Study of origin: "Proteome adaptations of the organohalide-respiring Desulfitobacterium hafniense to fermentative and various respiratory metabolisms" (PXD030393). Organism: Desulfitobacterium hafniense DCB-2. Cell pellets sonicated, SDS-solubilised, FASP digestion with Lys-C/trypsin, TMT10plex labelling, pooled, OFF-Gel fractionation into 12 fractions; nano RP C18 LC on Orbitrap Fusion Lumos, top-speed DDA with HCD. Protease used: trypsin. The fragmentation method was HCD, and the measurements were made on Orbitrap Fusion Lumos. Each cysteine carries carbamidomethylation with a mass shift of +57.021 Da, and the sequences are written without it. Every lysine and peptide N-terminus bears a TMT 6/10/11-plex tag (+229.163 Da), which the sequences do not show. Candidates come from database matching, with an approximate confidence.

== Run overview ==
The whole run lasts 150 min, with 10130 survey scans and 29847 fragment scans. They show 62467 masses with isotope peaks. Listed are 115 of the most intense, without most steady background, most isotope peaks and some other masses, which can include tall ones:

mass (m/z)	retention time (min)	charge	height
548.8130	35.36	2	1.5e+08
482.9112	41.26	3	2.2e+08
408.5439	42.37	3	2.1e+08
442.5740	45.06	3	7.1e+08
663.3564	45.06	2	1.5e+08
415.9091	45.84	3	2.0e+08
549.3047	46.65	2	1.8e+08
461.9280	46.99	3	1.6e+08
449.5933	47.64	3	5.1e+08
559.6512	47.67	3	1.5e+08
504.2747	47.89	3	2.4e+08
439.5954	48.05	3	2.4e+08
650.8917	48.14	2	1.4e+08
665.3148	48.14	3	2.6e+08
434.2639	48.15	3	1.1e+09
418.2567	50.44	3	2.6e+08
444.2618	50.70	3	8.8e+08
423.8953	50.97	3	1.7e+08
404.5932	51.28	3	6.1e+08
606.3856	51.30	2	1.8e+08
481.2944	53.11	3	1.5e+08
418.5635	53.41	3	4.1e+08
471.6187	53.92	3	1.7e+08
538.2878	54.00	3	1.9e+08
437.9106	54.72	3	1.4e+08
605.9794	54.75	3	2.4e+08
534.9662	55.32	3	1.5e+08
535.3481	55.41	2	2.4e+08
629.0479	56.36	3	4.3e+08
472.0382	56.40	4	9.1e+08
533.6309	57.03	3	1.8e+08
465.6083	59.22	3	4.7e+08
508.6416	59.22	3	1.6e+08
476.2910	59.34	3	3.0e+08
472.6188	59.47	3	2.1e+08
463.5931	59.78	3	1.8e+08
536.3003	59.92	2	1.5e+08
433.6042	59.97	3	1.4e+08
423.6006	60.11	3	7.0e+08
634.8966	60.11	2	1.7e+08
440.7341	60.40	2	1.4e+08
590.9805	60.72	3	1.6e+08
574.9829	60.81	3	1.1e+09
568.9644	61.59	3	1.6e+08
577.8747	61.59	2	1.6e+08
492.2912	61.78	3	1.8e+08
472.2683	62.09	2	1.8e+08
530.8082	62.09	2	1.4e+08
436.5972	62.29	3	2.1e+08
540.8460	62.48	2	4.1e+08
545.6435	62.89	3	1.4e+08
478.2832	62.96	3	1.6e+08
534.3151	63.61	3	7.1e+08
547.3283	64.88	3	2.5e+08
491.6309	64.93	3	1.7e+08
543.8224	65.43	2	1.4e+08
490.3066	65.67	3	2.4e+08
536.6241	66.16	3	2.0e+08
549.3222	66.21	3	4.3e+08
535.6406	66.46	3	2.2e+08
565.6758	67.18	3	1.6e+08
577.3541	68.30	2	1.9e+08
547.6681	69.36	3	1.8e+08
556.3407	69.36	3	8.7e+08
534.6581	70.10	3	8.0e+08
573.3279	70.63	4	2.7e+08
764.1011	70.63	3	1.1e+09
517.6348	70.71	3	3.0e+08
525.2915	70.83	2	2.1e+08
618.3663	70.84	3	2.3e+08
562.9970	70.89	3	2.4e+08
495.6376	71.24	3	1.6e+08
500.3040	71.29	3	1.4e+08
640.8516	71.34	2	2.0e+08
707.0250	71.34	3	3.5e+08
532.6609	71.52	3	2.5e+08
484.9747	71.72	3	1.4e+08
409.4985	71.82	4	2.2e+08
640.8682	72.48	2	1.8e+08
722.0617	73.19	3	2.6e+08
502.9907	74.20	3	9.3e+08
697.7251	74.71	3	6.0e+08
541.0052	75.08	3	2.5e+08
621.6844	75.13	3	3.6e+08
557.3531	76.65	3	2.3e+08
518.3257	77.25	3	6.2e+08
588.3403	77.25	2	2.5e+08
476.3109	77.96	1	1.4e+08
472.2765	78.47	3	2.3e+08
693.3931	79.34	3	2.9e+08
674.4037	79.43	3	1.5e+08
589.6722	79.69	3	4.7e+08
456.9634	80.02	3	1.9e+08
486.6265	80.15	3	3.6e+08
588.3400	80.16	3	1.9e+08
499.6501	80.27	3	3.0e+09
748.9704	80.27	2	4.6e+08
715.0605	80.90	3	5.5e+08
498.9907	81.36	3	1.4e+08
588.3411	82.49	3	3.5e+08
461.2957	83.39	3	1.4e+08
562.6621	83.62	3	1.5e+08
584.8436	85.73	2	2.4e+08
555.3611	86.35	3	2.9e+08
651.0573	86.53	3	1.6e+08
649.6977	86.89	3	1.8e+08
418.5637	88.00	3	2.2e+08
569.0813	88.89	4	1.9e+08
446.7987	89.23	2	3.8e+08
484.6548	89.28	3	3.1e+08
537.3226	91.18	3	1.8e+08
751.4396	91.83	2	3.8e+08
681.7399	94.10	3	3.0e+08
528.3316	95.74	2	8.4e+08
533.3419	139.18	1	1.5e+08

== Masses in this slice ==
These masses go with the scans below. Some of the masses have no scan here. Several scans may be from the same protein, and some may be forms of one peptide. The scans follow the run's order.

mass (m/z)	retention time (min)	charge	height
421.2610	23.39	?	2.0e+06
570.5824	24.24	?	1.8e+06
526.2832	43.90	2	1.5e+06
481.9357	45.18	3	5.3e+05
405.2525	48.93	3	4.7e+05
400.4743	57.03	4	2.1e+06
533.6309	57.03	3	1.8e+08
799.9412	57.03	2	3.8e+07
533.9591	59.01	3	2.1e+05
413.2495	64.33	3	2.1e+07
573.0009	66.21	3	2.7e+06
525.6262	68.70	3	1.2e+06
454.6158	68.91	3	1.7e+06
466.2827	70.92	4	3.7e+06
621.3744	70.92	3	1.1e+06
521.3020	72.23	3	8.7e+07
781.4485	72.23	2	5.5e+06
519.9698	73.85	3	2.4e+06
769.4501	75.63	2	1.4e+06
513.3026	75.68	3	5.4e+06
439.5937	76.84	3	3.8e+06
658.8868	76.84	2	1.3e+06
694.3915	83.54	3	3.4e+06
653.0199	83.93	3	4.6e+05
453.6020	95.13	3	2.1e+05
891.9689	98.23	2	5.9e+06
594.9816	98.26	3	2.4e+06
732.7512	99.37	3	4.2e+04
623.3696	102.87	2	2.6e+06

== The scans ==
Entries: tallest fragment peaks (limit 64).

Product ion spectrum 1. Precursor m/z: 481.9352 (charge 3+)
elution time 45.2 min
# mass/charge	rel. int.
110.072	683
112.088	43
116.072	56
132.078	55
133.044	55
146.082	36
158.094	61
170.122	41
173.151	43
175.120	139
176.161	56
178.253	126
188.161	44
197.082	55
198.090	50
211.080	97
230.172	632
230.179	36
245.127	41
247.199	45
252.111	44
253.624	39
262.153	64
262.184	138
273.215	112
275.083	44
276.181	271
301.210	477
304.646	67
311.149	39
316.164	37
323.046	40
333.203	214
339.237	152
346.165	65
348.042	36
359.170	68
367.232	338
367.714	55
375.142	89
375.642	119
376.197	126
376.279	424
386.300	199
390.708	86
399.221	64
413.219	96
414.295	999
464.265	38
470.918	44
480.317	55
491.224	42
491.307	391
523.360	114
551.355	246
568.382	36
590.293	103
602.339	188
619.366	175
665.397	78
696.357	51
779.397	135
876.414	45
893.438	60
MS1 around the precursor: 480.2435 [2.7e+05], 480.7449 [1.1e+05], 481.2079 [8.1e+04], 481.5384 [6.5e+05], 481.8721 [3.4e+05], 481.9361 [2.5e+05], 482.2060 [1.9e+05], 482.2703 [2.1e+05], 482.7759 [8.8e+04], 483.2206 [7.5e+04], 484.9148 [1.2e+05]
Candidate: AIHNCQDK - 99%
Peak labels:
- 110.072: immonium H
- 133.044: immonium C(cam)
- 230.172: whole tag
- 252.111: int(HN)
- 273.215: a1
- 275.083: int(NC)
- 276.181: b3^2
- 301.210: b1
- 333.203: b4^2
- 376.279: y1
- 386.300: a2
- 413.219: b5^2
- 414.295: b2
- 491.307: y2
- 523.360: a3
- 551.355: b3
- 602.339: y3-NH3
- 619.366: y3
- 665.397: b4
- 779.397: y4
- 876.414: y5-NH3
- 893.438: y5

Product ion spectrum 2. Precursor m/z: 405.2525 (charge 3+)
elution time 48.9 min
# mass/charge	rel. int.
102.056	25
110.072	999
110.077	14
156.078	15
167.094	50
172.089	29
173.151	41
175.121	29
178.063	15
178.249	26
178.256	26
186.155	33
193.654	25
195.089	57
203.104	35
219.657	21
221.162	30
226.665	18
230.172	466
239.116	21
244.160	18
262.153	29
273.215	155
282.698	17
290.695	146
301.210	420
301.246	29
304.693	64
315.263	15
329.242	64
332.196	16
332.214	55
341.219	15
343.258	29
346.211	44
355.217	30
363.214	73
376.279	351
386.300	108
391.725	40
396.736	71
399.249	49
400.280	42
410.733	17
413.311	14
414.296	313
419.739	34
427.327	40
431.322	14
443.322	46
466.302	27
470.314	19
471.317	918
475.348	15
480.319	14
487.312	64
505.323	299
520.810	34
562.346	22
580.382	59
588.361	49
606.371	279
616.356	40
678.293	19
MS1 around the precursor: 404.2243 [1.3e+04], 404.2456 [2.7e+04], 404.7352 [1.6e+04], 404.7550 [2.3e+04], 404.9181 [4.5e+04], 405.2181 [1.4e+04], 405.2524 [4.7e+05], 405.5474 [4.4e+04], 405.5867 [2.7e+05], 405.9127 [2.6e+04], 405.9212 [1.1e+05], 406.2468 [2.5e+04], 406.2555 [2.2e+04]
Candidate: AIGHTEK - 99%
Peak labels:
- 102.056: immonium E
- 110.072: immonium H
- 167.094: int(GH-CO)
- 195.089: int(GH)
- 230.172: whole tag
- 239.116: int(HT)
- 244.160: y2-H2O^2
- 273.215: a1
- 301.210: b1
- 304.693: b4^2
- 346.211: b5-H2O^2
- 355.217: b5^2
- 363.214: y4-H2O^2
- 376.279: y1
- 386.300: a2
- 391.725: y5-H2O^2
- 399.249: precursor-H2O^3
- 410.733: b6-H2O^2
- 414.296: b2
- 419.739: b6^2
- 443.322: a3
- 471.317: b3
- 487.312: y2-H2O
- 505.323: y2
- 588.361: y3-H2O
- 606.371: y3

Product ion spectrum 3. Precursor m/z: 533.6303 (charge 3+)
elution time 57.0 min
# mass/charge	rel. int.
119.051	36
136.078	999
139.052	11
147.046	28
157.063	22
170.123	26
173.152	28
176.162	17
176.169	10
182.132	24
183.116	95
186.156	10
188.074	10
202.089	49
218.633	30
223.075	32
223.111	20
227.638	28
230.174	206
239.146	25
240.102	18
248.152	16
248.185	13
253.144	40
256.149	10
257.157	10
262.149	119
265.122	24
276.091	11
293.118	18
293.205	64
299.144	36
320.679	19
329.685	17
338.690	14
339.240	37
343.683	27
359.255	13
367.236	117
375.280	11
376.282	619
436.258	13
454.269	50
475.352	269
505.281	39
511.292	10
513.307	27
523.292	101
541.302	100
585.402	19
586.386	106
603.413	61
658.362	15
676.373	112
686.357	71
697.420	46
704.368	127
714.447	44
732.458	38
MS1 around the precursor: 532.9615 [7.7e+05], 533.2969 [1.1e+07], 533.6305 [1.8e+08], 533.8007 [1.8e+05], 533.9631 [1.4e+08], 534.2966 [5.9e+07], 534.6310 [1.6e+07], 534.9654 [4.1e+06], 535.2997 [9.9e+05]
Candidate: HSSYYEQVK - 99%
Peak labels:
- 136.078: immonium Y
- 218.633: b2-H2O^2
- 227.638: b2^2
- 230.174: whole tag
- 262.149: b3-H2O^2
- 265.122: int(YE-CO)
- 293.118: int(YE)
- 339.240: a1
- 343.683: b4-H2O^2
- 359.255: y1-NH3
- 367.236: b1
- 376.282: y1
- 436.258: b2-H2O
- 454.269: b2
- 475.352: y2
- 513.307: a3
- 523.292: b3-H2O
- 541.302: b3
- 585.402: y3-H2O
- 586.386: y3-NH3
- 603.413: y3
- 676.373: a4
- 686.357: b4-H2O
- 704.368: b4
- 714.447: y4-H2O
- 732.458: y4

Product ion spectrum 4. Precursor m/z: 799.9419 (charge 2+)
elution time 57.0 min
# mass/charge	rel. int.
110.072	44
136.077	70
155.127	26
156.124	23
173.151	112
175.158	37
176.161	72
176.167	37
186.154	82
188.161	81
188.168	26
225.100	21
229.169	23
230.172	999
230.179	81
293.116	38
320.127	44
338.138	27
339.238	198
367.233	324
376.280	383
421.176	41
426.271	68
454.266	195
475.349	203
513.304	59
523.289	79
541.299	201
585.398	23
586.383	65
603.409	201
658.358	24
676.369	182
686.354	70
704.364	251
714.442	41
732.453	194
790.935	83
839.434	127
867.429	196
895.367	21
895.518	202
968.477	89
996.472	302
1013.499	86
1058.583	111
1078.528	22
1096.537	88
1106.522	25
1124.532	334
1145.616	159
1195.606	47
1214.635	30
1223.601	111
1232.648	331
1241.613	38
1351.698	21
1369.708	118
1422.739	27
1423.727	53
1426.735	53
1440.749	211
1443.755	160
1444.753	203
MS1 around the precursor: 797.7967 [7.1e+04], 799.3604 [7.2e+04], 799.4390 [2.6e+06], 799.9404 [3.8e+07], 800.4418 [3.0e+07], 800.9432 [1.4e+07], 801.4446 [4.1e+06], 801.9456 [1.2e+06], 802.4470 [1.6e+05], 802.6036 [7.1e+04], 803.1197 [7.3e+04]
The same neutral mass as scan 3, at another charge and at about the same time. The peaks in common include scan 3's b1, b2, b3, b4, y1, y2, y3 and y4.
Candidate: HSSYYEQVK - 99%
Peak labels:
- 110.072: immonium H
- 136.077: immonium Y
- 230.172: whole tag
- 293.116: int(YE)
- 320.127: int(SSY-H2O)
- 338.138: int(SSY)
- 339.238: a1
- 367.233: b1
- 376.280: y1
- 421.176: int(YEQ)
- 426.271: a2
- 454.266: b2
- 475.349: y2
- 513.304: a3
- 523.289: b3-H2O
- 541.299: b3
- 585.398: y3-H2O
- 586.383: y3-NH3
- 603.409: y3
- 676.369: a4
- 686.354: b4-H2O
- 704.364: b4
- 714.442: y4-H2O
- 732.453: y4
- 790.935: precursor-H2O^2
- 839.434: a5
- 867.429: b5
- 895.518: y5
- 968.477: a6
- 996.472: b6
- 1058.583: y6
- 1096.537: a7
- 1106.522: b7-H2O
- 1124.532: b7
- 1145.616: y7
- 1195.606: a8
- 1214.635: y8-H2O
- 1223.601: b8
- 1232.648: y8

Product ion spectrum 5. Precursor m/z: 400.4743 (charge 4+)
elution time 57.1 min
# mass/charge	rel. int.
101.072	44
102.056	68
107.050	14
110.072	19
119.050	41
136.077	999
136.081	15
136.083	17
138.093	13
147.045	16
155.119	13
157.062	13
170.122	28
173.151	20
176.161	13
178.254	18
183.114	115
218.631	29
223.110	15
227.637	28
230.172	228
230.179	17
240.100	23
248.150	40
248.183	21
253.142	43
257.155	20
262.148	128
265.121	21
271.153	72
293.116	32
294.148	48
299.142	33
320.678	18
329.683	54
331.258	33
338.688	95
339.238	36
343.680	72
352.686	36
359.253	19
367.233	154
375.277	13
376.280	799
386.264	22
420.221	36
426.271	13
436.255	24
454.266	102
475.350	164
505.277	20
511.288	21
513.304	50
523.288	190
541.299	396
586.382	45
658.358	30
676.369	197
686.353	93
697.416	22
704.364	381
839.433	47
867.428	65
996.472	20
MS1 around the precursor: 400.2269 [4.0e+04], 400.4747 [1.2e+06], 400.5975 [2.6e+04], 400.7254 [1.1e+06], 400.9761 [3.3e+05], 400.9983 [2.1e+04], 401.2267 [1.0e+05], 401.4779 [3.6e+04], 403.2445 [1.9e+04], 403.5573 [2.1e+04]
The same neutral mass as scan 3, at another charge and at about the same time. Shared peaks include that scan's b1, b2, b2^2, b3, b4, y1 and y2.
Candidate: HSSYYEQVK - 99%
Peak labels:
- 101.072: immonium Q
- 102.056: immonium E
- 110.072: immonium H
- 136.077: immonium Y
- 218.631: b2-H2O^2
- 227.637: b2^2
- 230.172: whole tag
- 262.148: b3-H2O^2
- 265.121: int(YE-CO)
- 271.153: b3^2
- 293.116: int(YE)
- 339.238: a1
- 343.680: b4-H2O^2
- 352.686: b4^2
- 359.253: y1-NH3
- 367.233: b1
- 376.280: y1
- 426.271: a2
- 436.255: b2-H2O
- 454.266: b2
- 475.350: y2
- 513.304: a3
- 523.288: b3-H2O
- 541.299: b3
- 586.382: y3-NH3
- 676.369: a4
- 686.353: b4-H2O
- 704.364: b4
- 839.433: a5
- 867.428: b5
- 996.472: b6

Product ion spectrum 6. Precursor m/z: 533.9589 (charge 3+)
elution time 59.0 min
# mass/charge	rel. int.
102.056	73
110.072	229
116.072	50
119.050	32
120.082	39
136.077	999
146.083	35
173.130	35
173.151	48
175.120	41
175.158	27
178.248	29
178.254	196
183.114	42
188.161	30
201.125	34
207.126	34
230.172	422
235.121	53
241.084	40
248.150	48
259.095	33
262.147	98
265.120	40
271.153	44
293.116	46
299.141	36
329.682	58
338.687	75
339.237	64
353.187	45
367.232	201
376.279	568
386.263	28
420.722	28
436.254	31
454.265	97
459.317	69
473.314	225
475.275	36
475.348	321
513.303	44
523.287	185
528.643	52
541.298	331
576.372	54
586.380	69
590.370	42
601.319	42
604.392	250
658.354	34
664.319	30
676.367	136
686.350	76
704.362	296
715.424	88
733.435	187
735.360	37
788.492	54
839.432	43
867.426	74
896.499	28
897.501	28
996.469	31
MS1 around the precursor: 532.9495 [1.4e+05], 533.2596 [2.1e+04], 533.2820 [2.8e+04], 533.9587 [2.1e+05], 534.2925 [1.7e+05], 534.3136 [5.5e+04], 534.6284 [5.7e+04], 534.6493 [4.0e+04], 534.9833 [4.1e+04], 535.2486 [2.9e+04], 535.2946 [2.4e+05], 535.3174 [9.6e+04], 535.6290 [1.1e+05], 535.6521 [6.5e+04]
Compared with scan 4, this peptide measures about 0.99 Da heavier. The peaks in common include that scan's b1, b2, b3, b4, b5, b6, y1 and y2. Moved by the same mass: scan 4's y3 to 604.392, y4 to 733.435, y5 to 896.499.
Candidate: HSSYYEQ(+0.98)VK - 99%
Peak labels:
- 102.056: immonium E
- 110.072: immonium H
- 136.077: immonium Y
- 230.172: whole tag
- 241.084: int(EQ(+0.98)-H2O)
- 259.095: int(EQ(+0.98))
- 262.147: b3-H2O^2
- 265.120: int(YE-CO)
- 271.153: b3^2
- 293.116: int(YE)
- 339.237: a1
- 367.232: b1
- 376.279: y1
- 436.254: b2-H2O
- 454.265: b2
- 475.348: y2
- 513.303: a3
- 523.287: b3-H2O
- 541.298: b3
- 586.380: y3-H2O
- 604.392: y3
- 676.367: a4
- 686.350: b4-H2O
- 704.362: b4
- 715.424: y4-H2O
- 733.435: y4
- 839.432: a5
- 867.426: b5
- 896.499: y5
- 897.501: y5 isotope
- 996.469: b6

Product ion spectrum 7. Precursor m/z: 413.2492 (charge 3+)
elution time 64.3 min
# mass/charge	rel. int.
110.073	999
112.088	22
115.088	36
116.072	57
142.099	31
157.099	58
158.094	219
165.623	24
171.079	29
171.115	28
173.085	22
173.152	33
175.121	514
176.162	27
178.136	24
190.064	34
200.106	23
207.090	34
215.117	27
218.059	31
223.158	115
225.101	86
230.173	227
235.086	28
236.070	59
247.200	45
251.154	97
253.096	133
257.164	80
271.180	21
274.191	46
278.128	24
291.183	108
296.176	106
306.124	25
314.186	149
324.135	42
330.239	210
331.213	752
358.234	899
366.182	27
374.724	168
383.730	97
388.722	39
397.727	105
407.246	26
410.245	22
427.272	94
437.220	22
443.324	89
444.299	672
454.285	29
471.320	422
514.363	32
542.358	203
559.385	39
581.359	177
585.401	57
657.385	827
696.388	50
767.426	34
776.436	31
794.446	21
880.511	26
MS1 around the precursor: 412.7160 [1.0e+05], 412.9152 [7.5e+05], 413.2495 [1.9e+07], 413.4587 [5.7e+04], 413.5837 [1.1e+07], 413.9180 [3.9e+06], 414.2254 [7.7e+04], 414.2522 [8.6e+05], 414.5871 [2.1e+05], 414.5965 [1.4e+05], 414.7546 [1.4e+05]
Candidate: QLADHLGVR - 99%
Peak labels:
- 110.073: immonium H
- 112.088: immonium R-NH3
- 157.099: int(GV)
- 158.094: y1-NH3
- 171.115: int(LG)
- 175.121: y1
- 223.158: int(HL-CO)
- 225.101: int(DH-CO)
- 230.173: whole tag
- 251.154: int(HL)
- 253.096: int(DH)
- 257.164: y2-NH3
- 274.191: y2
- 291.183: y5^2
- 314.186: y3-NH3
- 324.135: int(ADH)
- 330.239: a1
- 331.213: y3
- 358.234: b1
- 366.182: int(DHL)
- 388.722: b5-H2O^2
- 397.727: b5^2
- 407.246: precursor-H2O^3
- 427.272: y4-NH3
- 437.220: int(LADH)
- 443.324: a2
- 444.299: y4
- 471.320: b2
- 514.363: a3
- 542.358: b3
- 581.359: y5
- 657.385: b4
- 696.388: y6
- 767.426: y7
- 776.436: b5-H2O
- 794.446: b5
- 880.511: y8

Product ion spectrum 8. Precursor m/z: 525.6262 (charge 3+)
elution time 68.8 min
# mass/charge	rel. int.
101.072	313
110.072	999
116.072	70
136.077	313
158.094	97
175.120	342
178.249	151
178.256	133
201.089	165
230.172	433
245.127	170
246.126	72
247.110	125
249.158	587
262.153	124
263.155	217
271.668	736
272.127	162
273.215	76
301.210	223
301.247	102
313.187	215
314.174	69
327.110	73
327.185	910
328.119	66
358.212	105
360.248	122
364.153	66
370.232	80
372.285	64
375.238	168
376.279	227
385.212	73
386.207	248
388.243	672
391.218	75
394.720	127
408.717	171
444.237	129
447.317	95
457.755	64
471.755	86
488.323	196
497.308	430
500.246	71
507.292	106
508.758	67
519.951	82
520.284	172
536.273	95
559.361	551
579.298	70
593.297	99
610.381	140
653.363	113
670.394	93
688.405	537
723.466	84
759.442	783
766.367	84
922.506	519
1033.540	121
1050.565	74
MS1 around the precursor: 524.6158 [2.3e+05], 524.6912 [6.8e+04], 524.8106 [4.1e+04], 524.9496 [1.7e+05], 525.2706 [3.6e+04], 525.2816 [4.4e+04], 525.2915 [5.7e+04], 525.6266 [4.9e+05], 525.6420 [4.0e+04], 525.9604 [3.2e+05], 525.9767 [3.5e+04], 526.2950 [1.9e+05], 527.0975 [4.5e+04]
Candidate: ASHQYAEALLSR - 99%
Peak labels:
- 101.072: immonium Q
- 110.072: immonium H
- 136.077: immonium Y
- 158.094: y1-NH3
- 175.120: y1
- 201.089: int(AE)
- 230.172: whole tag
- 245.127: y2-NH3
- 262.153: y2
- 263.155: b3^2
- 271.668: y5-NH3^2
- 272.127: int(AEA)
- 273.215: a1
- 301.210: b1
- 314.174: int(EAL)
- 327.185: b4^2
- 358.212: y3-NH3
- 360.248: a2
- 364.153: int(YAE)
- 370.232: b2-H2O
- 375.238: y3
- 385.212: int(AEAL)
- 388.243: b2
- 408.717: b5^2
- 444.237: b6^2
- 488.323: y4
- 497.308: a3
- 500.246: b7-NH3^2
- 507.292: b3-H2O
- 508.758: b7^2
- 519.951: precursor-NH3^3
- 559.361: y5
- 653.363: b4
- 670.394: y6-H2O
- 688.405: y6
- 759.442: y7
- 922.506: y8
- 1033.540: y9-NH3
- 1050.565: y9

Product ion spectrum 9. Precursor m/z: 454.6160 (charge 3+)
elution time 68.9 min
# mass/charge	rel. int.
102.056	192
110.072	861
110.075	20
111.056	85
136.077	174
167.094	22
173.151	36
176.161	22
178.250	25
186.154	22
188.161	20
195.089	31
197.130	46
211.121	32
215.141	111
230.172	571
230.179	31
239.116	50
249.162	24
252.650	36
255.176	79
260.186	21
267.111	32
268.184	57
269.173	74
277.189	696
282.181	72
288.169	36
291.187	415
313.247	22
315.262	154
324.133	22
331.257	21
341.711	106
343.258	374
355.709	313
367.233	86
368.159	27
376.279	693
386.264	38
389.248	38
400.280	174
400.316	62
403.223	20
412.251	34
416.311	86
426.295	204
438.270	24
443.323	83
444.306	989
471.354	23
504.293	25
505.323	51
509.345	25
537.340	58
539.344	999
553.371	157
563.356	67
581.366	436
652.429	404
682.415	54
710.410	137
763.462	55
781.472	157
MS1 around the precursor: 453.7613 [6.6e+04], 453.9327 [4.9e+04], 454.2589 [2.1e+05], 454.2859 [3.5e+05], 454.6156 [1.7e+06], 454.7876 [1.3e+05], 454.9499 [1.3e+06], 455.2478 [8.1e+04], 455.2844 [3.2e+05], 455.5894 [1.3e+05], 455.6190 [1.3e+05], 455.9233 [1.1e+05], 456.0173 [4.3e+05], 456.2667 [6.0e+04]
Candidate: ITHELYK - 99%
Peak labels:
- 102.056: immonium E
- 110.072: immonium H
- 136.077: immonium Y
- 211.121: int(TH-CO)
- 230.172: whole tag
- 239.116: int(TH)
- 267.111: int(HE)
- 282.181: b3-H2O^2
- 291.187: b3^2
- 315.262: a1
- 343.258: b1
- 355.709: b4^2
- 368.159: int(THE)
- 376.279: y1
- 412.251: b5^2
- 416.311: a2
- 426.295: b2-H2O
- 444.306: b2
- 539.344: y2
- 553.371: a3
- 563.356: b3-H2O
- 581.366: b3
- 652.429: y3
- 682.415: a4
- 710.410: b4
- 763.462: y4-H2O
- 781.472: y4

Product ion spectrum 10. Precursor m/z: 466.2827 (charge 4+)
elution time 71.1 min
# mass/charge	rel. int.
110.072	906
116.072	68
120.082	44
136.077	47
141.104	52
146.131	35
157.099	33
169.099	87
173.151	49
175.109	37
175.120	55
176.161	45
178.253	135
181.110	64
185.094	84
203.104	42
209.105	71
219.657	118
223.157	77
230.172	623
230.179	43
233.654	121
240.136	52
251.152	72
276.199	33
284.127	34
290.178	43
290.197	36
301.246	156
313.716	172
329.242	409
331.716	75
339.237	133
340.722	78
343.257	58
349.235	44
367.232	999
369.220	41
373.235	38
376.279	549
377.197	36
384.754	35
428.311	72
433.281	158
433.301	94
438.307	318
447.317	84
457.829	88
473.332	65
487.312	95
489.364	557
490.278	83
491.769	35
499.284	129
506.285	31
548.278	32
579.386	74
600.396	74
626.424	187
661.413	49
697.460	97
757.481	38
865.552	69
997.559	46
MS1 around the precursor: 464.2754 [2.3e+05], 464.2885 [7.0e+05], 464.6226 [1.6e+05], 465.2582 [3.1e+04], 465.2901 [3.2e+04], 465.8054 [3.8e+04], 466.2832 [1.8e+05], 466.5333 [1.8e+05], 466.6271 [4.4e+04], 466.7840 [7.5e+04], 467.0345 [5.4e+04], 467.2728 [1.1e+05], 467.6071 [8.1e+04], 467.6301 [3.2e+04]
Candidate: VHLTTTDPAAHLK - 99%
Peak labels:
- 110.072: immonium H
- 141.104: int(PA-CO)
- 169.099: int(PA)
- 175.109: int(TT-CO)
- 181.110: int(AH-CO)
- 185.094: int(TT-H2O)
- 203.104: int(TT)
- 209.105: int(AH)
- 223.157: int(HL-CO)
- 230.172: whole tag
- 233.654: b2^2
- 240.136: int(PAA)
- 251.152: int(HL)
- 284.127: int(DPA)
- 290.197: b3^2
- 301.246: a1
- 313.716: y3^2
- 329.242: b1
- 331.716: b4-H2O^2
- 340.722: b4^2
- 349.235: y4^2
- 376.279: y1
- 377.197: int(PAAH)
- 384.754: y5^2
- 433.281: y6^2
- 438.307: a2
- 489.364: y2
- 490.278: b7-H2O^2
- 499.284: b7^2
- 579.386: b3
- 626.424: y3
- 697.460: y4
- 865.552: y6
- 997.559: b7

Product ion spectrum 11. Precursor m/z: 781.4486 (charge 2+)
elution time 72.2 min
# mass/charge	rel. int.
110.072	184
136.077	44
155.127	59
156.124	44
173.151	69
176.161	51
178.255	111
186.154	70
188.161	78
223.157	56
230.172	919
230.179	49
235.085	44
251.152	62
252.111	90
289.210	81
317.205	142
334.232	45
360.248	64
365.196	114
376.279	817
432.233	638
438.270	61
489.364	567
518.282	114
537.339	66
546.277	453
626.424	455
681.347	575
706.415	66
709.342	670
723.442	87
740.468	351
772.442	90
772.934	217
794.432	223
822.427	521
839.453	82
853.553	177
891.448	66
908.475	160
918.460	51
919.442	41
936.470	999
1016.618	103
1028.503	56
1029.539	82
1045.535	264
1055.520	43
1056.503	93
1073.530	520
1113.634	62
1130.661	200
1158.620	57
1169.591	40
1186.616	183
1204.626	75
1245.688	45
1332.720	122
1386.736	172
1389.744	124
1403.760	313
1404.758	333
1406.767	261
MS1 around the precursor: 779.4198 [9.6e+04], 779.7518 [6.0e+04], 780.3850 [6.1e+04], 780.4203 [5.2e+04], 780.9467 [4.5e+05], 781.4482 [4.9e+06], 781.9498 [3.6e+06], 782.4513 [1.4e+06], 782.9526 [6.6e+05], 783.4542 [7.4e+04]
Candidate: SDNYLNHLK - 99%
Peak labels:
- 110.072: immonium H
- 136.077: immonium Y
- 223.157: int(HL-CO)
- 230.172: whole tag
- 251.152: int(HL)
- 252.111: int(NH)
- 289.210: a1
- 317.205: b1
- 365.196: int(LNH)
- 376.279: y1
- 432.233: b2
- 489.364: y2
- 518.282: a3
- 546.277: b3
- 626.424: y3
- 681.347: a4
- 709.342: b4
- 723.442: y4-NH3
- 740.468: y4
- 772.442: precursor-H2O^2
- 772.934: precursor-NH3^2
- 794.432: a5
- 822.427: b5
- 853.553: y5
- 908.475: a6
- 918.460: b6-H2O
- 919.442: b6-NH3
- 936.470: b6
- 1016.618: y6
- 1045.535: a7
- 1055.520: b7-H2O
- 1056.503: b7-NH3
- 1073.530: b7
- 1113.634: y7-NH3
- 1130.661: y7
- 1158.620: a8
- 1169.591: b8-NH3
- 1186.616: b8
- 1245.688: y8

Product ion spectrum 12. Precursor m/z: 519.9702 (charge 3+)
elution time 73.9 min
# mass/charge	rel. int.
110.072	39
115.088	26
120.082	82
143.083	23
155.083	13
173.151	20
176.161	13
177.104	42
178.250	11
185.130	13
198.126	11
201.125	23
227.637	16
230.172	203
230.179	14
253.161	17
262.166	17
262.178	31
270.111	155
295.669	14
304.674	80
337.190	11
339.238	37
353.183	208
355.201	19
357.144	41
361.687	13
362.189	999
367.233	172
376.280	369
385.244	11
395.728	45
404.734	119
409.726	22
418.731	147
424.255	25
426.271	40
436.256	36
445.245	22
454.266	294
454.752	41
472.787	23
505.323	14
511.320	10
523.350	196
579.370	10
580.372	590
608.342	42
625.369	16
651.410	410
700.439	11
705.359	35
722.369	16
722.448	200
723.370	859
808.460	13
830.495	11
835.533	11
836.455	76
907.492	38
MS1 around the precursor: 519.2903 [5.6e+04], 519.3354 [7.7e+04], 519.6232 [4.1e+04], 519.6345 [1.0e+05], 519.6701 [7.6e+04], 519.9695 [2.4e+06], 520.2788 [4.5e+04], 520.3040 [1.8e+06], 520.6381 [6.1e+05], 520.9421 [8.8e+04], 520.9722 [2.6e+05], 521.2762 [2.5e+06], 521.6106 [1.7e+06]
Candidate: HSPGDIAAGFK - 99%
Peak labels:
- 110.072: immonium H
- 115.088: int(AA-CO)
- 120.082: immonium F
- 143.083: int(AA)
- 155.083: int(PG)
- 185.130: int(IA)
- 227.637: b2^2
- 230.172: whole tag
- 262.178: y2^2
- 270.111: int(PGD)
- 295.669: b4-H2O^2
- 304.674: b4^2
- 339.238: a1
- 353.183: b5-H2O^2
- 357.144: int(SPGD)
- 362.189: b5^2
- 367.233: b1
- 376.280: y1
- 409.726: b6-H2O^2
- 418.731: b6^2
- 426.271: a2
- 436.256: b2-H2O
- 445.245: b7-H2O^2
- 454.266: b2
- 523.350: y2
- 580.372: y3
- 608.342: b4
- 651.410: y4
- 705.359: b5-H2O
- 722.448: y5
- 723.370: b5
- 808.460: a6
- 835.533: y6
- 836.455: b6
- 907.492: b7

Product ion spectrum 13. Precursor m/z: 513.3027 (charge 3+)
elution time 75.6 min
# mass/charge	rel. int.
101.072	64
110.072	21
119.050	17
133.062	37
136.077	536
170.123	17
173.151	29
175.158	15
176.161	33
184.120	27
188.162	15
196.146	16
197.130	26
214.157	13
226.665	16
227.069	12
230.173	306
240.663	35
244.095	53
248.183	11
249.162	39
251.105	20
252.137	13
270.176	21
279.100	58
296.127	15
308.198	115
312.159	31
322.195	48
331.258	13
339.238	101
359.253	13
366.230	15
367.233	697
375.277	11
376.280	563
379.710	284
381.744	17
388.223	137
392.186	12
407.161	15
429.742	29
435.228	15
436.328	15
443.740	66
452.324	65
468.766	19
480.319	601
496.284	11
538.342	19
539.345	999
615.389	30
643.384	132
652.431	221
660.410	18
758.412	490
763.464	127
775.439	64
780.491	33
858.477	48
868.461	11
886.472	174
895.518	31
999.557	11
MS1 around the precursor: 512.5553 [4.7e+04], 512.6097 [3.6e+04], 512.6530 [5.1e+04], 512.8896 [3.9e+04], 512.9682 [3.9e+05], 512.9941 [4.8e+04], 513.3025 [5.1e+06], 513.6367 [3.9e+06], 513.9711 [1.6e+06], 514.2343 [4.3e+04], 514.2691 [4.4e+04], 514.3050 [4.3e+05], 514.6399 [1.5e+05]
Candidate: HLYDQLYK - 99%
Peak labels:
- 101.072: immonium Q
- 110.072: immonium H
- 136.077: immonium Y
- 184.120: b1^2
- 230.173: whole tag
- 240.663: b2^2
- 244.095: int(DQ)
- 251.105: int(YD-CO)
- 270.176: y2^2
- 279.100: int(YD)
- 322.195: b3^2
- 339.238: a1
- 359.253: y1-NH3
- 367.233: b1
- 376.280: y1
- 379.710: b4^2
- 392.186: int(LYD)
- 407.161: int(YDQ)
- 435.228: b5-NH3^2
- 443.740: b5^2
- 452.324: a2
- 480.319: b2
- 539.345: y2
- 615.389: a3
- 643.384: b3
- 652.431: y3
- 758.412: b4
- 763.464: y4-NH3
- 780.491: y4
- 858.477: a5
- 868.461: b5-H2O
- 886.472: b5
- 895.518: y5
- 999.557: b6

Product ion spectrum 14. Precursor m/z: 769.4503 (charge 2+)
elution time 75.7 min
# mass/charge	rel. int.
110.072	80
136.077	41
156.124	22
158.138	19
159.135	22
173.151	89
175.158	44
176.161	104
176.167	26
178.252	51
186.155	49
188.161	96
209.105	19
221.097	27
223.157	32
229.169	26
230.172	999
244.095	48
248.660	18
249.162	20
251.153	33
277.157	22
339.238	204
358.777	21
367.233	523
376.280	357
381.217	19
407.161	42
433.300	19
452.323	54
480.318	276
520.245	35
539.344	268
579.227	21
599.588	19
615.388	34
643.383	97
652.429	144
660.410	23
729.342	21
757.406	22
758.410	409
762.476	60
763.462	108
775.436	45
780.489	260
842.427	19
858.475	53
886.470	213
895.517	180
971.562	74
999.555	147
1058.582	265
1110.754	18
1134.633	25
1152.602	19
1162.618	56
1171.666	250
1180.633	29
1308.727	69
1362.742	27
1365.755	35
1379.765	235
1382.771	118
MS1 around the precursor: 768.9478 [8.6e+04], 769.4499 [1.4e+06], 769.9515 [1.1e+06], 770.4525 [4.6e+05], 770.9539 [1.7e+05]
The same neutral mass as scan 13, at another charge and at about the same time. Shared peaks include scan 13's b4, b5, b6, y1, y2, y3, y4 and y5.
Candidate: HLYDQLYK - 99%
Peak labels:
- 110.072: immonium H
- 136.077: immonium Y
- 230.172: whole tag
- 244.095: int(DQ)
- 249.162: int(LY-CO)
- 277.157: int(LY)
- 339.238: a1
- 367.233: b1
- 376.280: y1
- 407.161: int(YDQ)
- 452.323: a2
- 480.318: b2
- 520.245: int(LYDQ)
- 539.344: y2
- 615.388: a3
- 643.383: b3
- 652.429: y3
- 758.410: b4
- 762.476: y4-H2O
- 763.462: y4-NH3
- 780.489: y4
- 858.475: a5
- 886.470: b5
- 895.517: y5
- 971.562: a6
- 999.555: b6
- 1058.582: y6
- 1162.618: b7
- 1171.666: y7

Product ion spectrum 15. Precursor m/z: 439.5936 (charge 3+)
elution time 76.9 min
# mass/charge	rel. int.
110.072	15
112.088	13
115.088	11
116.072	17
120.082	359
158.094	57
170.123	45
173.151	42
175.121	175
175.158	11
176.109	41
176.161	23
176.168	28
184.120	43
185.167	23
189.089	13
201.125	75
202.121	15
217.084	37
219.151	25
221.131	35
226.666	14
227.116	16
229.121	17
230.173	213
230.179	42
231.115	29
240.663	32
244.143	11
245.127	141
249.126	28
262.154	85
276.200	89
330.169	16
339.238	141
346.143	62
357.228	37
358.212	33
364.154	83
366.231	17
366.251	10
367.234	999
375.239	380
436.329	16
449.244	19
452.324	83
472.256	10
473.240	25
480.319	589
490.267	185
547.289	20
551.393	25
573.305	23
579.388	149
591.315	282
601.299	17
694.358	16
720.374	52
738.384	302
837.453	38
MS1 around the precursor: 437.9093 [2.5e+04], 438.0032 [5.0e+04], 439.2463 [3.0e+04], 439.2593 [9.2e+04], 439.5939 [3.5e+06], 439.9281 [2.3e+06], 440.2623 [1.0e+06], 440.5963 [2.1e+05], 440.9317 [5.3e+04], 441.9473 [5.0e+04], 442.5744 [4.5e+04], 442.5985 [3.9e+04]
Candidate: HLVFTDISR - 99%
Peak labels:
- 110.072: immonium H
- 112.088: immonium R-NH3
- 120.082: immonium F
- 158.094: y1-NH3
- 175.121: y1
- 184.120: b1^2
- 189.089: int(TD-CO)
- 201.125: int(IS)
- 217.084: int(TD)
- 221.131: int(FT-CO)
- 229.121: int(DI)
- 230.173: whole tag
- 231.115: int(FT-H2O)
- 240.663: b2^2
- 244.143: y2-H2O
- 245.127: y2-NH3
- 249.126: int(FT)
- 262.154: y2
- 330.169: int(TDI)
- 339.238: a1
- 346.143: int(FTD-H2O)
- 357.228: y3-H2O
- 358.212: y3-NH3
- 364.154: int(FTD)
- 367.234: b1
- 375.239: y3
- 452.324: a2
- 472.256: y4-H2O
- 473.240: y4-NH3
- 480.319: b2
- 490.267: y4
- 551.393: a3
- 573.305: y5-H2O
- 579.388: b3
- 591.315: y5
- 720.374: y6-H2O
- 738.384: y6
- 837.453: y7

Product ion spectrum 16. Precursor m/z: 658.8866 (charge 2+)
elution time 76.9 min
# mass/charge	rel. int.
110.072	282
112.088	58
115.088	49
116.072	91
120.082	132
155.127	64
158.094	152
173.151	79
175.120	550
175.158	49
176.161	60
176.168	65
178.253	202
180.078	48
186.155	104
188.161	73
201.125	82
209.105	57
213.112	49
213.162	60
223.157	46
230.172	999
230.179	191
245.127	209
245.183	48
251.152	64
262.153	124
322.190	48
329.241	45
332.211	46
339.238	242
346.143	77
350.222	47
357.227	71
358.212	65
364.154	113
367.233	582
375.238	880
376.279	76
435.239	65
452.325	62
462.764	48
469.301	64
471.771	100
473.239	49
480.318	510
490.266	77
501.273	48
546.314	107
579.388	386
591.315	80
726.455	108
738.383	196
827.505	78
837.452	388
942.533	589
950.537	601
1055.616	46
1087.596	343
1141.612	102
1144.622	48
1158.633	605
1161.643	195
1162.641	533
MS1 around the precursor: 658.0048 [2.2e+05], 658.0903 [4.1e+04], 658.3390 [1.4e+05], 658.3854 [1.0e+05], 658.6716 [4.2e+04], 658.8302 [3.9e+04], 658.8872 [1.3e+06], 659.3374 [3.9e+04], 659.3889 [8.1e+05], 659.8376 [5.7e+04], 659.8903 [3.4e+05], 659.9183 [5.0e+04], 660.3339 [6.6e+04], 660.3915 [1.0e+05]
Same neutral mass as scan 15, at another charge and at about the same time. The peaks in common include scan 15's b3, y1, y2, y3, y4, y5, y6 and y7.
Candidate: HLVFTDISR - 99%
Peak labels:
- 110.072: immonium H
- 112.088: immonium R-NH3
- 120.082: immonium F
- 158.094: y1-NH3
- 175.120: y1
- 201.125: int(IS)
- 213.162: int(LV)
- 230.172: whole tag
- 245.127: y2-NH3
- 262.153: y2
- 339.238: a1
- 346.143: int(FTD-H2O)
- 357.227: y3-H2O
- 358.212: y3-NH3
- 364.154: int(FTD)
- 367.233: b1
- 375.238: y3
- 452.325: a2
- 462.764: b6-H2O^2
- 471.771: b6^2
- 473.239: y4-NH3
- 480.318: b2
- 490.266: y4
- 579.388: b3
- 591.315: y5
- 726.455: b4
- 738.383: y6
- 827.505: b5
- 837.452: y7
- 942.533: b6
- 950.537: y8
- 1055.616: b7

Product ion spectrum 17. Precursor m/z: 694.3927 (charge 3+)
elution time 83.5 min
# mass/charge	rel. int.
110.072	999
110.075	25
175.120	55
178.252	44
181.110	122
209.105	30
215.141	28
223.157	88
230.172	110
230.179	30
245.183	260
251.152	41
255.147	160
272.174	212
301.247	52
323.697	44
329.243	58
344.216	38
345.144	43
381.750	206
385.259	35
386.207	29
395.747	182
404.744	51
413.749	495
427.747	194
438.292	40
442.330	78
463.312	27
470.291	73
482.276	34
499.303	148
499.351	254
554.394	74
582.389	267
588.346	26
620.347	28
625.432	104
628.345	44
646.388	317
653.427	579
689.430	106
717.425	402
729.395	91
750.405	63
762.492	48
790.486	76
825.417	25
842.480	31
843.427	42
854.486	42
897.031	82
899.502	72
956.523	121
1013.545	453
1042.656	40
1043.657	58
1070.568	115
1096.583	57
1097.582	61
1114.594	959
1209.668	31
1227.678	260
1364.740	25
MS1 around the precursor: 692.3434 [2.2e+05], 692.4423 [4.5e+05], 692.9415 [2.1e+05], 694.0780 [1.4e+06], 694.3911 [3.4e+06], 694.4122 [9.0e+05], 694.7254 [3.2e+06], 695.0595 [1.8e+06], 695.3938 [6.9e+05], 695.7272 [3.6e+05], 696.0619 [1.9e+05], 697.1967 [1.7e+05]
Candidate: VLGM(+15.99)AHITGGGLTENIPR - 99%
Peak labels:
- 110.072: immonium H
- 175.120: y1
- 181.110: int(AH-CO)
- 209.105: int(AH)
- 215.141: int(IT)
- 223.157: int(HI-CO)
- 230.172: whole tag
- 251.152: int(HI)
- 255.147: y2-NH3
- 272.174: y2
- 301.247: a1
- 329.243: b1
- 345.144: int(TEN)
- 385.259: y3
- 427.747: b6^2
- 442.330: b2
- 482.276: y4-NH3
- 499.303: y4
- 499.351: b3
- 582.389: b4-CH4SO
- 620.347: b11^2
- 628.345: y5
- 646.388: b4
- 653.427: b5-CH4SO
- 689.430: a5
- 717.425: b5
- 729.395: y6
- 790.486: b6-CH4SO
- 842.480: y7
- 854.486: b6
- 899.502: y8
- 956.523: y9
- 1013.545: y10
- 1096.583: y11-H2O
- 1097.582: y11-H2O isotope
- 1114.594: y11
- 1209.668: y12-H2O
- 1227.678: y12
- 1364.740: y13

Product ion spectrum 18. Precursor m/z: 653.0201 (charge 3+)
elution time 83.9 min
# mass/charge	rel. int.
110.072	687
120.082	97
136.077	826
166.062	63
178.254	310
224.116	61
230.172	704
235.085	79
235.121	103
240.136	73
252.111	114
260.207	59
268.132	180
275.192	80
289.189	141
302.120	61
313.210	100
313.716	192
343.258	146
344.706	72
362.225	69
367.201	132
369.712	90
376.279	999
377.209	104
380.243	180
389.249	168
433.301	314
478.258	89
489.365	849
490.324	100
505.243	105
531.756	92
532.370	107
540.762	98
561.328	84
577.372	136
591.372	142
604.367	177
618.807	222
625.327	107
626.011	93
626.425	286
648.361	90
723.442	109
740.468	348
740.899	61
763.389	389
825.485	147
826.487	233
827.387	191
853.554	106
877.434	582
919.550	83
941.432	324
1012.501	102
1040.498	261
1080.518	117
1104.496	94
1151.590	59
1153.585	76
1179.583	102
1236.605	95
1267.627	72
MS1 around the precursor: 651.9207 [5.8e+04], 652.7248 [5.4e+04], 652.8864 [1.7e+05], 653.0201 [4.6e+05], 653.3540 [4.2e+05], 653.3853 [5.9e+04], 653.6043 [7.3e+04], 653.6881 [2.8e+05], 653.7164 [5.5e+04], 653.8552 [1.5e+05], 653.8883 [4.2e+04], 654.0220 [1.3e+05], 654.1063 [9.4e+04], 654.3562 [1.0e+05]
Against scan 11, this peptide measures about 395.16 Da heavier. The peaks in common include scan 11's y1, y2, y3, y4 and y5. Shifted by that mass: scan 11's b2 to 827.387 (b5 here), b3 to 941.432 (b6 here), b4 to 1104.496 (b7 here).
Candidate: M(+15.99)TFSDNYLNHLK - 99%
Peak labels:
- 110.072: immonium H
- 120.082: immonium F
- 136.077: immonium Y
- 224.116: int(NH-CO)
- 230.172: whole tag
- 252.111: int(NH)
- 313.716: y3^2
- 362.225: y4-NH3^2
- 376.279: y1
- 377.209: b1
- 478.258: b2
- 489.365: y2
- 505.243: int(NYLN)
- 561.328: b3-CH4SO
- 625.327: b3
- 626.425: y3
- 648.361: b4-CH4SO
- 723.442: y4-NH3
- 740.468: y4
- 763.389: b5-CH4SO
- 827.387: b5
- 853.554: y5
- 877.434: b6-CH4SO
- 941.432: b6
- 1040.498: b7-CH4SO
- 1104.496: b7
- 1153.585: b8-CH4SO
- 1267.627: b9-CH4SO

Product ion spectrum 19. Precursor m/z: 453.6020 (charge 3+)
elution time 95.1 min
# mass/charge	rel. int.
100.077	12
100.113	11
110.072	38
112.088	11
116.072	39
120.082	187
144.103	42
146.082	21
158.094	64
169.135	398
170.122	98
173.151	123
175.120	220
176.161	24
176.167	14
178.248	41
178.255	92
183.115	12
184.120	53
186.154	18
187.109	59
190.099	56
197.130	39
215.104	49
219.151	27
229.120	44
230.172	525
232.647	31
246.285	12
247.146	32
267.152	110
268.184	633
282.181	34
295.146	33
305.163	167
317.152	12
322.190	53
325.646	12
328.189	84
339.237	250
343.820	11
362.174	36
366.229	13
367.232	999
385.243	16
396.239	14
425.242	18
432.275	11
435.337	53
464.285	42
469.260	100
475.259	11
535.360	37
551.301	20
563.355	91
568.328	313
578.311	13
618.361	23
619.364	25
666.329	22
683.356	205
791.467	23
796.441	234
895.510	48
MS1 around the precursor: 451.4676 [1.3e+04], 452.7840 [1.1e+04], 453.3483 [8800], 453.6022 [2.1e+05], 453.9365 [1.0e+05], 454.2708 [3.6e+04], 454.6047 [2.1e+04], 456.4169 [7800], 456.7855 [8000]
Candidate: HPVLDVFFR - 99%
Peak labels:
- 110.072: immonium H
- 112.088: immonium R-NH3
- 120.082: immonium F
- 158.094: y1-NH3
- 169.135: int(PV-CO)
- 175.120: y1
- 184.120: b1^2
- 187.109: int(DV-CO)
- 197.130: int(PV)
- 215.104: int(DV)
- 219.151: int(VF-CO)
- 229.120: int(LD)
- 230.172: whole tag
- 232.647: b2^2
- 247.146: int(VF)
- 267.152: int(FF-CO)
- 282.181: b3^2
- 295.146: int(FF)
- 305.163: y2-NH3
- 322.190: y2
- 328.189: int(VLD)
- 339.237: a1
- 362.174: int(DVF)
- 367.232: b1
- 396.239: b5^2
- 425.242: int(PVLD)
- 464.285: b2
- 469.260: y3
- 475.259: int(LDVF)
- 535.360: a3
- 551.301: y4-NH3
- 563.355: b3
- 568.328: y4
- 666.329: y5-NH3
- 683.356: y5
- 791.467: b5
- 796.441: y6
- 895.510: y7

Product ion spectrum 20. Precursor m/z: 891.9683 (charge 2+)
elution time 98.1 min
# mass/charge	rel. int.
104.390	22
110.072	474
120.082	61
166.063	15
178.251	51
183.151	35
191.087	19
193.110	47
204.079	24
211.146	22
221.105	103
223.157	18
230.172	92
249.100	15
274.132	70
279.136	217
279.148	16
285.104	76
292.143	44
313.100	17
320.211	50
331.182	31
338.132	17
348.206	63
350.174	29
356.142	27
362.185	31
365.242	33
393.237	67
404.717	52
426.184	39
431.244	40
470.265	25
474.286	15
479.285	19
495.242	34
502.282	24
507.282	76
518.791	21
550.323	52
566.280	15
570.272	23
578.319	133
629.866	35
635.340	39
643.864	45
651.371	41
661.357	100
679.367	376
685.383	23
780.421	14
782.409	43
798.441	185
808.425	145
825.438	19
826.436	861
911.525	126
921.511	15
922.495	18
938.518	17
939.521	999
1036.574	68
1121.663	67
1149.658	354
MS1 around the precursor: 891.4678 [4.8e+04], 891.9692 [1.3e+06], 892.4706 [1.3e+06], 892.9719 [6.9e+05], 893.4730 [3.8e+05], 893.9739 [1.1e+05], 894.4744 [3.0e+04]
Candidate: YNATFIPLHM(+15.99)APY - 99%
Peak labels:
- 110.072: immonium H
- 120.082: immonium F
- 183.151: int(IP-CO)
- 211.146: int(IP)
- 230.172: whole tag
- 279.136: y2
- 285.104: int(HM(+15.99))
- 348.206: int(PLH)
- 350.174: y3
- 356.142: int(HM(+15.99)A)
- 365.242: a1
- 393.237: b1
- 479.285: a2
- 495.242: int(PLHM(+15.99))
- 507.282: b2
- 550.323: a3
- 566.280: int(PLHM(+15.99)A)
- 570.272: y5-CH4SO
- 578.319: b3
- 643.864: b9^2
- 651.371: a4
- 661.357: b4-H2O
- 679.367: b4
- 798.441: a5
- 808.425: b5-H2O
- 826.436: b5
- 911.525: a6
- 921.511: b6-H2O
- 922.495: b6-NH3
- 939.521: b6
- 1036.574: b7
- 1121.663: a8
- 1149.658: b8

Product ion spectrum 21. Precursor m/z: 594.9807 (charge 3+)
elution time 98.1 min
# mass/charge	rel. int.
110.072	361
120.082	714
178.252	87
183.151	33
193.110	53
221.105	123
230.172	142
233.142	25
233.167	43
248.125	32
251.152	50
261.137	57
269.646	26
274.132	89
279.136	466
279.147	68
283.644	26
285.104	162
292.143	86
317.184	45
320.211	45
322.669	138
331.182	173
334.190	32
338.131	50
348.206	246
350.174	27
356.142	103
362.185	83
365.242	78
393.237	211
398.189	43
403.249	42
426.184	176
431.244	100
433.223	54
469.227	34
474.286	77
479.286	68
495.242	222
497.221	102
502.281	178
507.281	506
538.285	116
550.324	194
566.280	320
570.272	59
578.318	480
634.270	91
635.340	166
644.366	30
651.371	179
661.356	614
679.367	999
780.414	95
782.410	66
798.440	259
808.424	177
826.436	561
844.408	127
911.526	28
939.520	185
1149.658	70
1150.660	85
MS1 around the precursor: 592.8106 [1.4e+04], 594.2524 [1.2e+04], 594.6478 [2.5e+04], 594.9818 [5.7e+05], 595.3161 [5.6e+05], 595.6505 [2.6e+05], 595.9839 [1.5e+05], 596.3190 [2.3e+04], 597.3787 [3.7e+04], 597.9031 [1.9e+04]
The same neutral mass as scan 20, at another charge and at about the same time. Recurring here: that scan's b2, b3, b4, b5, b6, b8, y2 and y3.
Candidate: YNATFIPLHM(+15.99)APY - 85%; or YNATFIPLH(+15.99)MAPY - 15%
The fragments leave the site open.
Peak labels for the first candidate:
- 110.072: immonium H
- 120.082: immonium F
- 230.172: whole tag
- 251.152: int(LH)
- 279.136: y2
- 285.104: int(HM(+15.99))
- 348.206: int(PLH)
- 350.174: y3
- 356.142: int(HM(+15.99)A)
- 365.242: a1
- 393.237: b1
- 398.189: int(LHM(+15.99))
- 469.227: int(LHM(+15.99)A)
- 479.286: a2
- 495.242: int(PLHM(+15.99))
- 507.281: b2
- 550.324: a3
- 566.280: int(PLHM(+15.99)A)
- 570.272: y5-CH4SO
- 578.318: b3
- 634.270: y5
- 651.371: a4
- 661.356: b4-H2O
- 679.367: b4
- 780.414: y7-CH4SO
- 798.440: a5
- 808.424: b5-H2O
- 826.436: b5
- 844.408: y7
- 911.526: a6
- 939.520: b6
- 1149.658: b8
- 1150.660: b8 isotope

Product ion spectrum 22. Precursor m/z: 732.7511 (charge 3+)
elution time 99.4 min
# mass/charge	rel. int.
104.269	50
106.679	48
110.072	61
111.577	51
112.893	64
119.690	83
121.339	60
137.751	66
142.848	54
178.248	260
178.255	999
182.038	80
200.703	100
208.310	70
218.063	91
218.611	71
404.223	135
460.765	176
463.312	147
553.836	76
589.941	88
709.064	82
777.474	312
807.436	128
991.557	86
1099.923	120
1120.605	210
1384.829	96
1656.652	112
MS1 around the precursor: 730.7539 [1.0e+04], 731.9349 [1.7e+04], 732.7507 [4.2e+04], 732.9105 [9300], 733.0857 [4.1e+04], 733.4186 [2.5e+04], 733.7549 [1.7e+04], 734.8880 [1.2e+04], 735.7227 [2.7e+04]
Candidate: HSGPAQLAEWLGGTVSK - 90%
Peak labels:
- 110.072: immonium H
- 404.223: b6^2
- 460.765: b7^2
- 463.312: y2
- 777.474: y6
- 807.436: b6
- 991.557: b8
- 1120.605: b9

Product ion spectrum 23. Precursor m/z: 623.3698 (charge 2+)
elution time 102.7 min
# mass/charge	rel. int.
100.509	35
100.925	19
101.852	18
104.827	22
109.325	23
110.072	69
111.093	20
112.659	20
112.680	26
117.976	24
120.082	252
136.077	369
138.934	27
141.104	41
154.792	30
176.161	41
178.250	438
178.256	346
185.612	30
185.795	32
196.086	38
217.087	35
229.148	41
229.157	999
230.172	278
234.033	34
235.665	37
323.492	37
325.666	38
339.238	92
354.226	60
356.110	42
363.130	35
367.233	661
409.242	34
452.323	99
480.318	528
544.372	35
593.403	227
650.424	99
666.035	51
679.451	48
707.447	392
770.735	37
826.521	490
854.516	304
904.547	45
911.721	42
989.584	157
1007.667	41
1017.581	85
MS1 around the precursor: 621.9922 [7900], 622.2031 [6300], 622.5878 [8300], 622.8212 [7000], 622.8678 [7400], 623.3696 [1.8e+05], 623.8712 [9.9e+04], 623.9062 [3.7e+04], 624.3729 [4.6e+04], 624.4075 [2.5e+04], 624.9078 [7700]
Candidate: HIIGGFYPL - 99%
Peak labels:
- 110.072: immonium H
- 120.082: immonium F
- 136.077: immonium Y
- 229.157: y2
- 230.172: whole tag
- 339.238: a1
- 354.226: b5^2
- 367.233: b1
- 452.323: a2
- 480.318: b2
- 593.403: b3
- 650.424: b4
- 679.451: a5
- 707.447: b5
- 826.521: a6
- 854.516: b6
- 989.584: a7
- 1017.581: b7

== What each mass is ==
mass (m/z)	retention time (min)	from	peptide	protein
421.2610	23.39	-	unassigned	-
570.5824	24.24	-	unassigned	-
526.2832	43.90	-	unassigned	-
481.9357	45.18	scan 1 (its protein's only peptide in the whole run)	AIHNCQDK	Sigma54 specific transcriptional regulator, Fis family (B8FUV2) (rests on one peptide)
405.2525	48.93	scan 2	AIGHTEK	Peptidase (B8G2L4)
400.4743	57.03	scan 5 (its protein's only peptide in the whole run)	HSSYYEQVK	Uncharacterized protein (B8FYU3) (rests on one peptide)
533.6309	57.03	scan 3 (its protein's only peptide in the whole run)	HSSYYEQVK	Uncharacterized protein (B8FYU3) (rests on one peptide)
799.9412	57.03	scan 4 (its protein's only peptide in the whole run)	HSSYYEQVK	Uncharacterized protein (B8FYU3) (rests on one peptide)
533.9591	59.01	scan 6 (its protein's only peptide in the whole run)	HSSYYEQ(+0.98)VK	Uncharacterized protein (B8FYU3) (rests on one peptide)
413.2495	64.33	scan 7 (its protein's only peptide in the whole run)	QLADHLGVR	Transcriptional regulator, XRE family (B8FNT8) (rests on one peptide)
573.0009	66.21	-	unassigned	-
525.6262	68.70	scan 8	ASHQYAEALLSR	Peptidase (B8G2L4)
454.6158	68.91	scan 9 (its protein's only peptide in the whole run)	ITHELYK	Methyltransferase type 11 (B8FR39) (rests on one peptide)
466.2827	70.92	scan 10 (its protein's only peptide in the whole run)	VHLTTTDPAAHLK	Arsenite-activated ATPase ArsA (B8G132) (rests on one peptide)
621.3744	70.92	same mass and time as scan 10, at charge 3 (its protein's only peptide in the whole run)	VHLTTTDPAAHLK	Arsenite-activated ATPase ArsA (B8G132) (rests on one peptide)
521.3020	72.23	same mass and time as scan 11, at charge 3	SDNYLNHLK	Saccharopine dehydrogenase (B8FP80)
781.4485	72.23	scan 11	SDNYLNHLK	Saccharopine dehydrogenase (B8FP80)
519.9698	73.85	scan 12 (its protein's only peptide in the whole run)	HSPGDIAAGFK	Stage 0 sporulation protein A homolog (B8FP92) (rests on one peptide)
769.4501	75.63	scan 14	HLYDQLYK	DUF3800 domain-containing protein (B8FRC6)
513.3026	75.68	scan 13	HLYDQLYK	DUF3800 domain-containing protein (B8FRC6)
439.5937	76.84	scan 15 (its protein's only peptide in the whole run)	HLVFTDISR	hisA (rests on one peptide)
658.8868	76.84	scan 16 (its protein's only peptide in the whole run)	HLVFTDISR	hisA (rests on one peptide)
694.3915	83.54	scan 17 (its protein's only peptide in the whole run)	VLGM(+15.99)AHITGGGLTENIPR	purM (rests on one peptide)
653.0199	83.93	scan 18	M(+15.99)TFSDNYLNHLK	Saccharopine dehydrogenase (B8FP80)
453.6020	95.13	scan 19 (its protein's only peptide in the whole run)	HPVLDVFFR	DUF1659 domain-containing protein (B8FTF1) (rests on one peptide)
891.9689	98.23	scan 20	YNATFIPLHM(+15.99)APY	Uroporphyrinogen decarboxylase (URO-D) domain-containing protein (B8FSB3)
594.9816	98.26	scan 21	YNATFIPLHM(+15.99)APY (site uncertain)	Uroporphyrinogen decarboxylase (URO-D) domain-containing protein (B8FSB3)
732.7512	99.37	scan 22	HSGPAQLAEWLGGTVSK	DUF3800 domain-containing protein (B8FRC6)
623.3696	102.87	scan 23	HIIGGFYPL	Uroporphyrinogen decarboxylase (URO-D) domain-containing protein (B8FSB3)

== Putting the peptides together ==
- Scans 2 and 8: 2 peptides of Peptidase (Dhaf_3346, B8G2L4). These scans cover residues 44-50 and 176-187 of its 258 residues.
- Scans 11 and 18: 2 peptides of Saccharopine dehydrogenase (Dhaf_1555, B8FP80). These scans cover residues 250-261 of its 401 residues.
- Scans 13, 14 and 22: 2 peptides of DUF3800 domain-containing protein (Dhaf_2004, B8FRC6). These scans cover residues 115-122 and 173-189 of its 382 residues.
- Scans 20, 21 and 23: 2 peptides of Uroporphyrinogen decarboxylase (URO-D) domain-containing protein (Dhaf_3885, B8FSB3). These scans cover residues 231-243 and 313-321 of its 381 residues.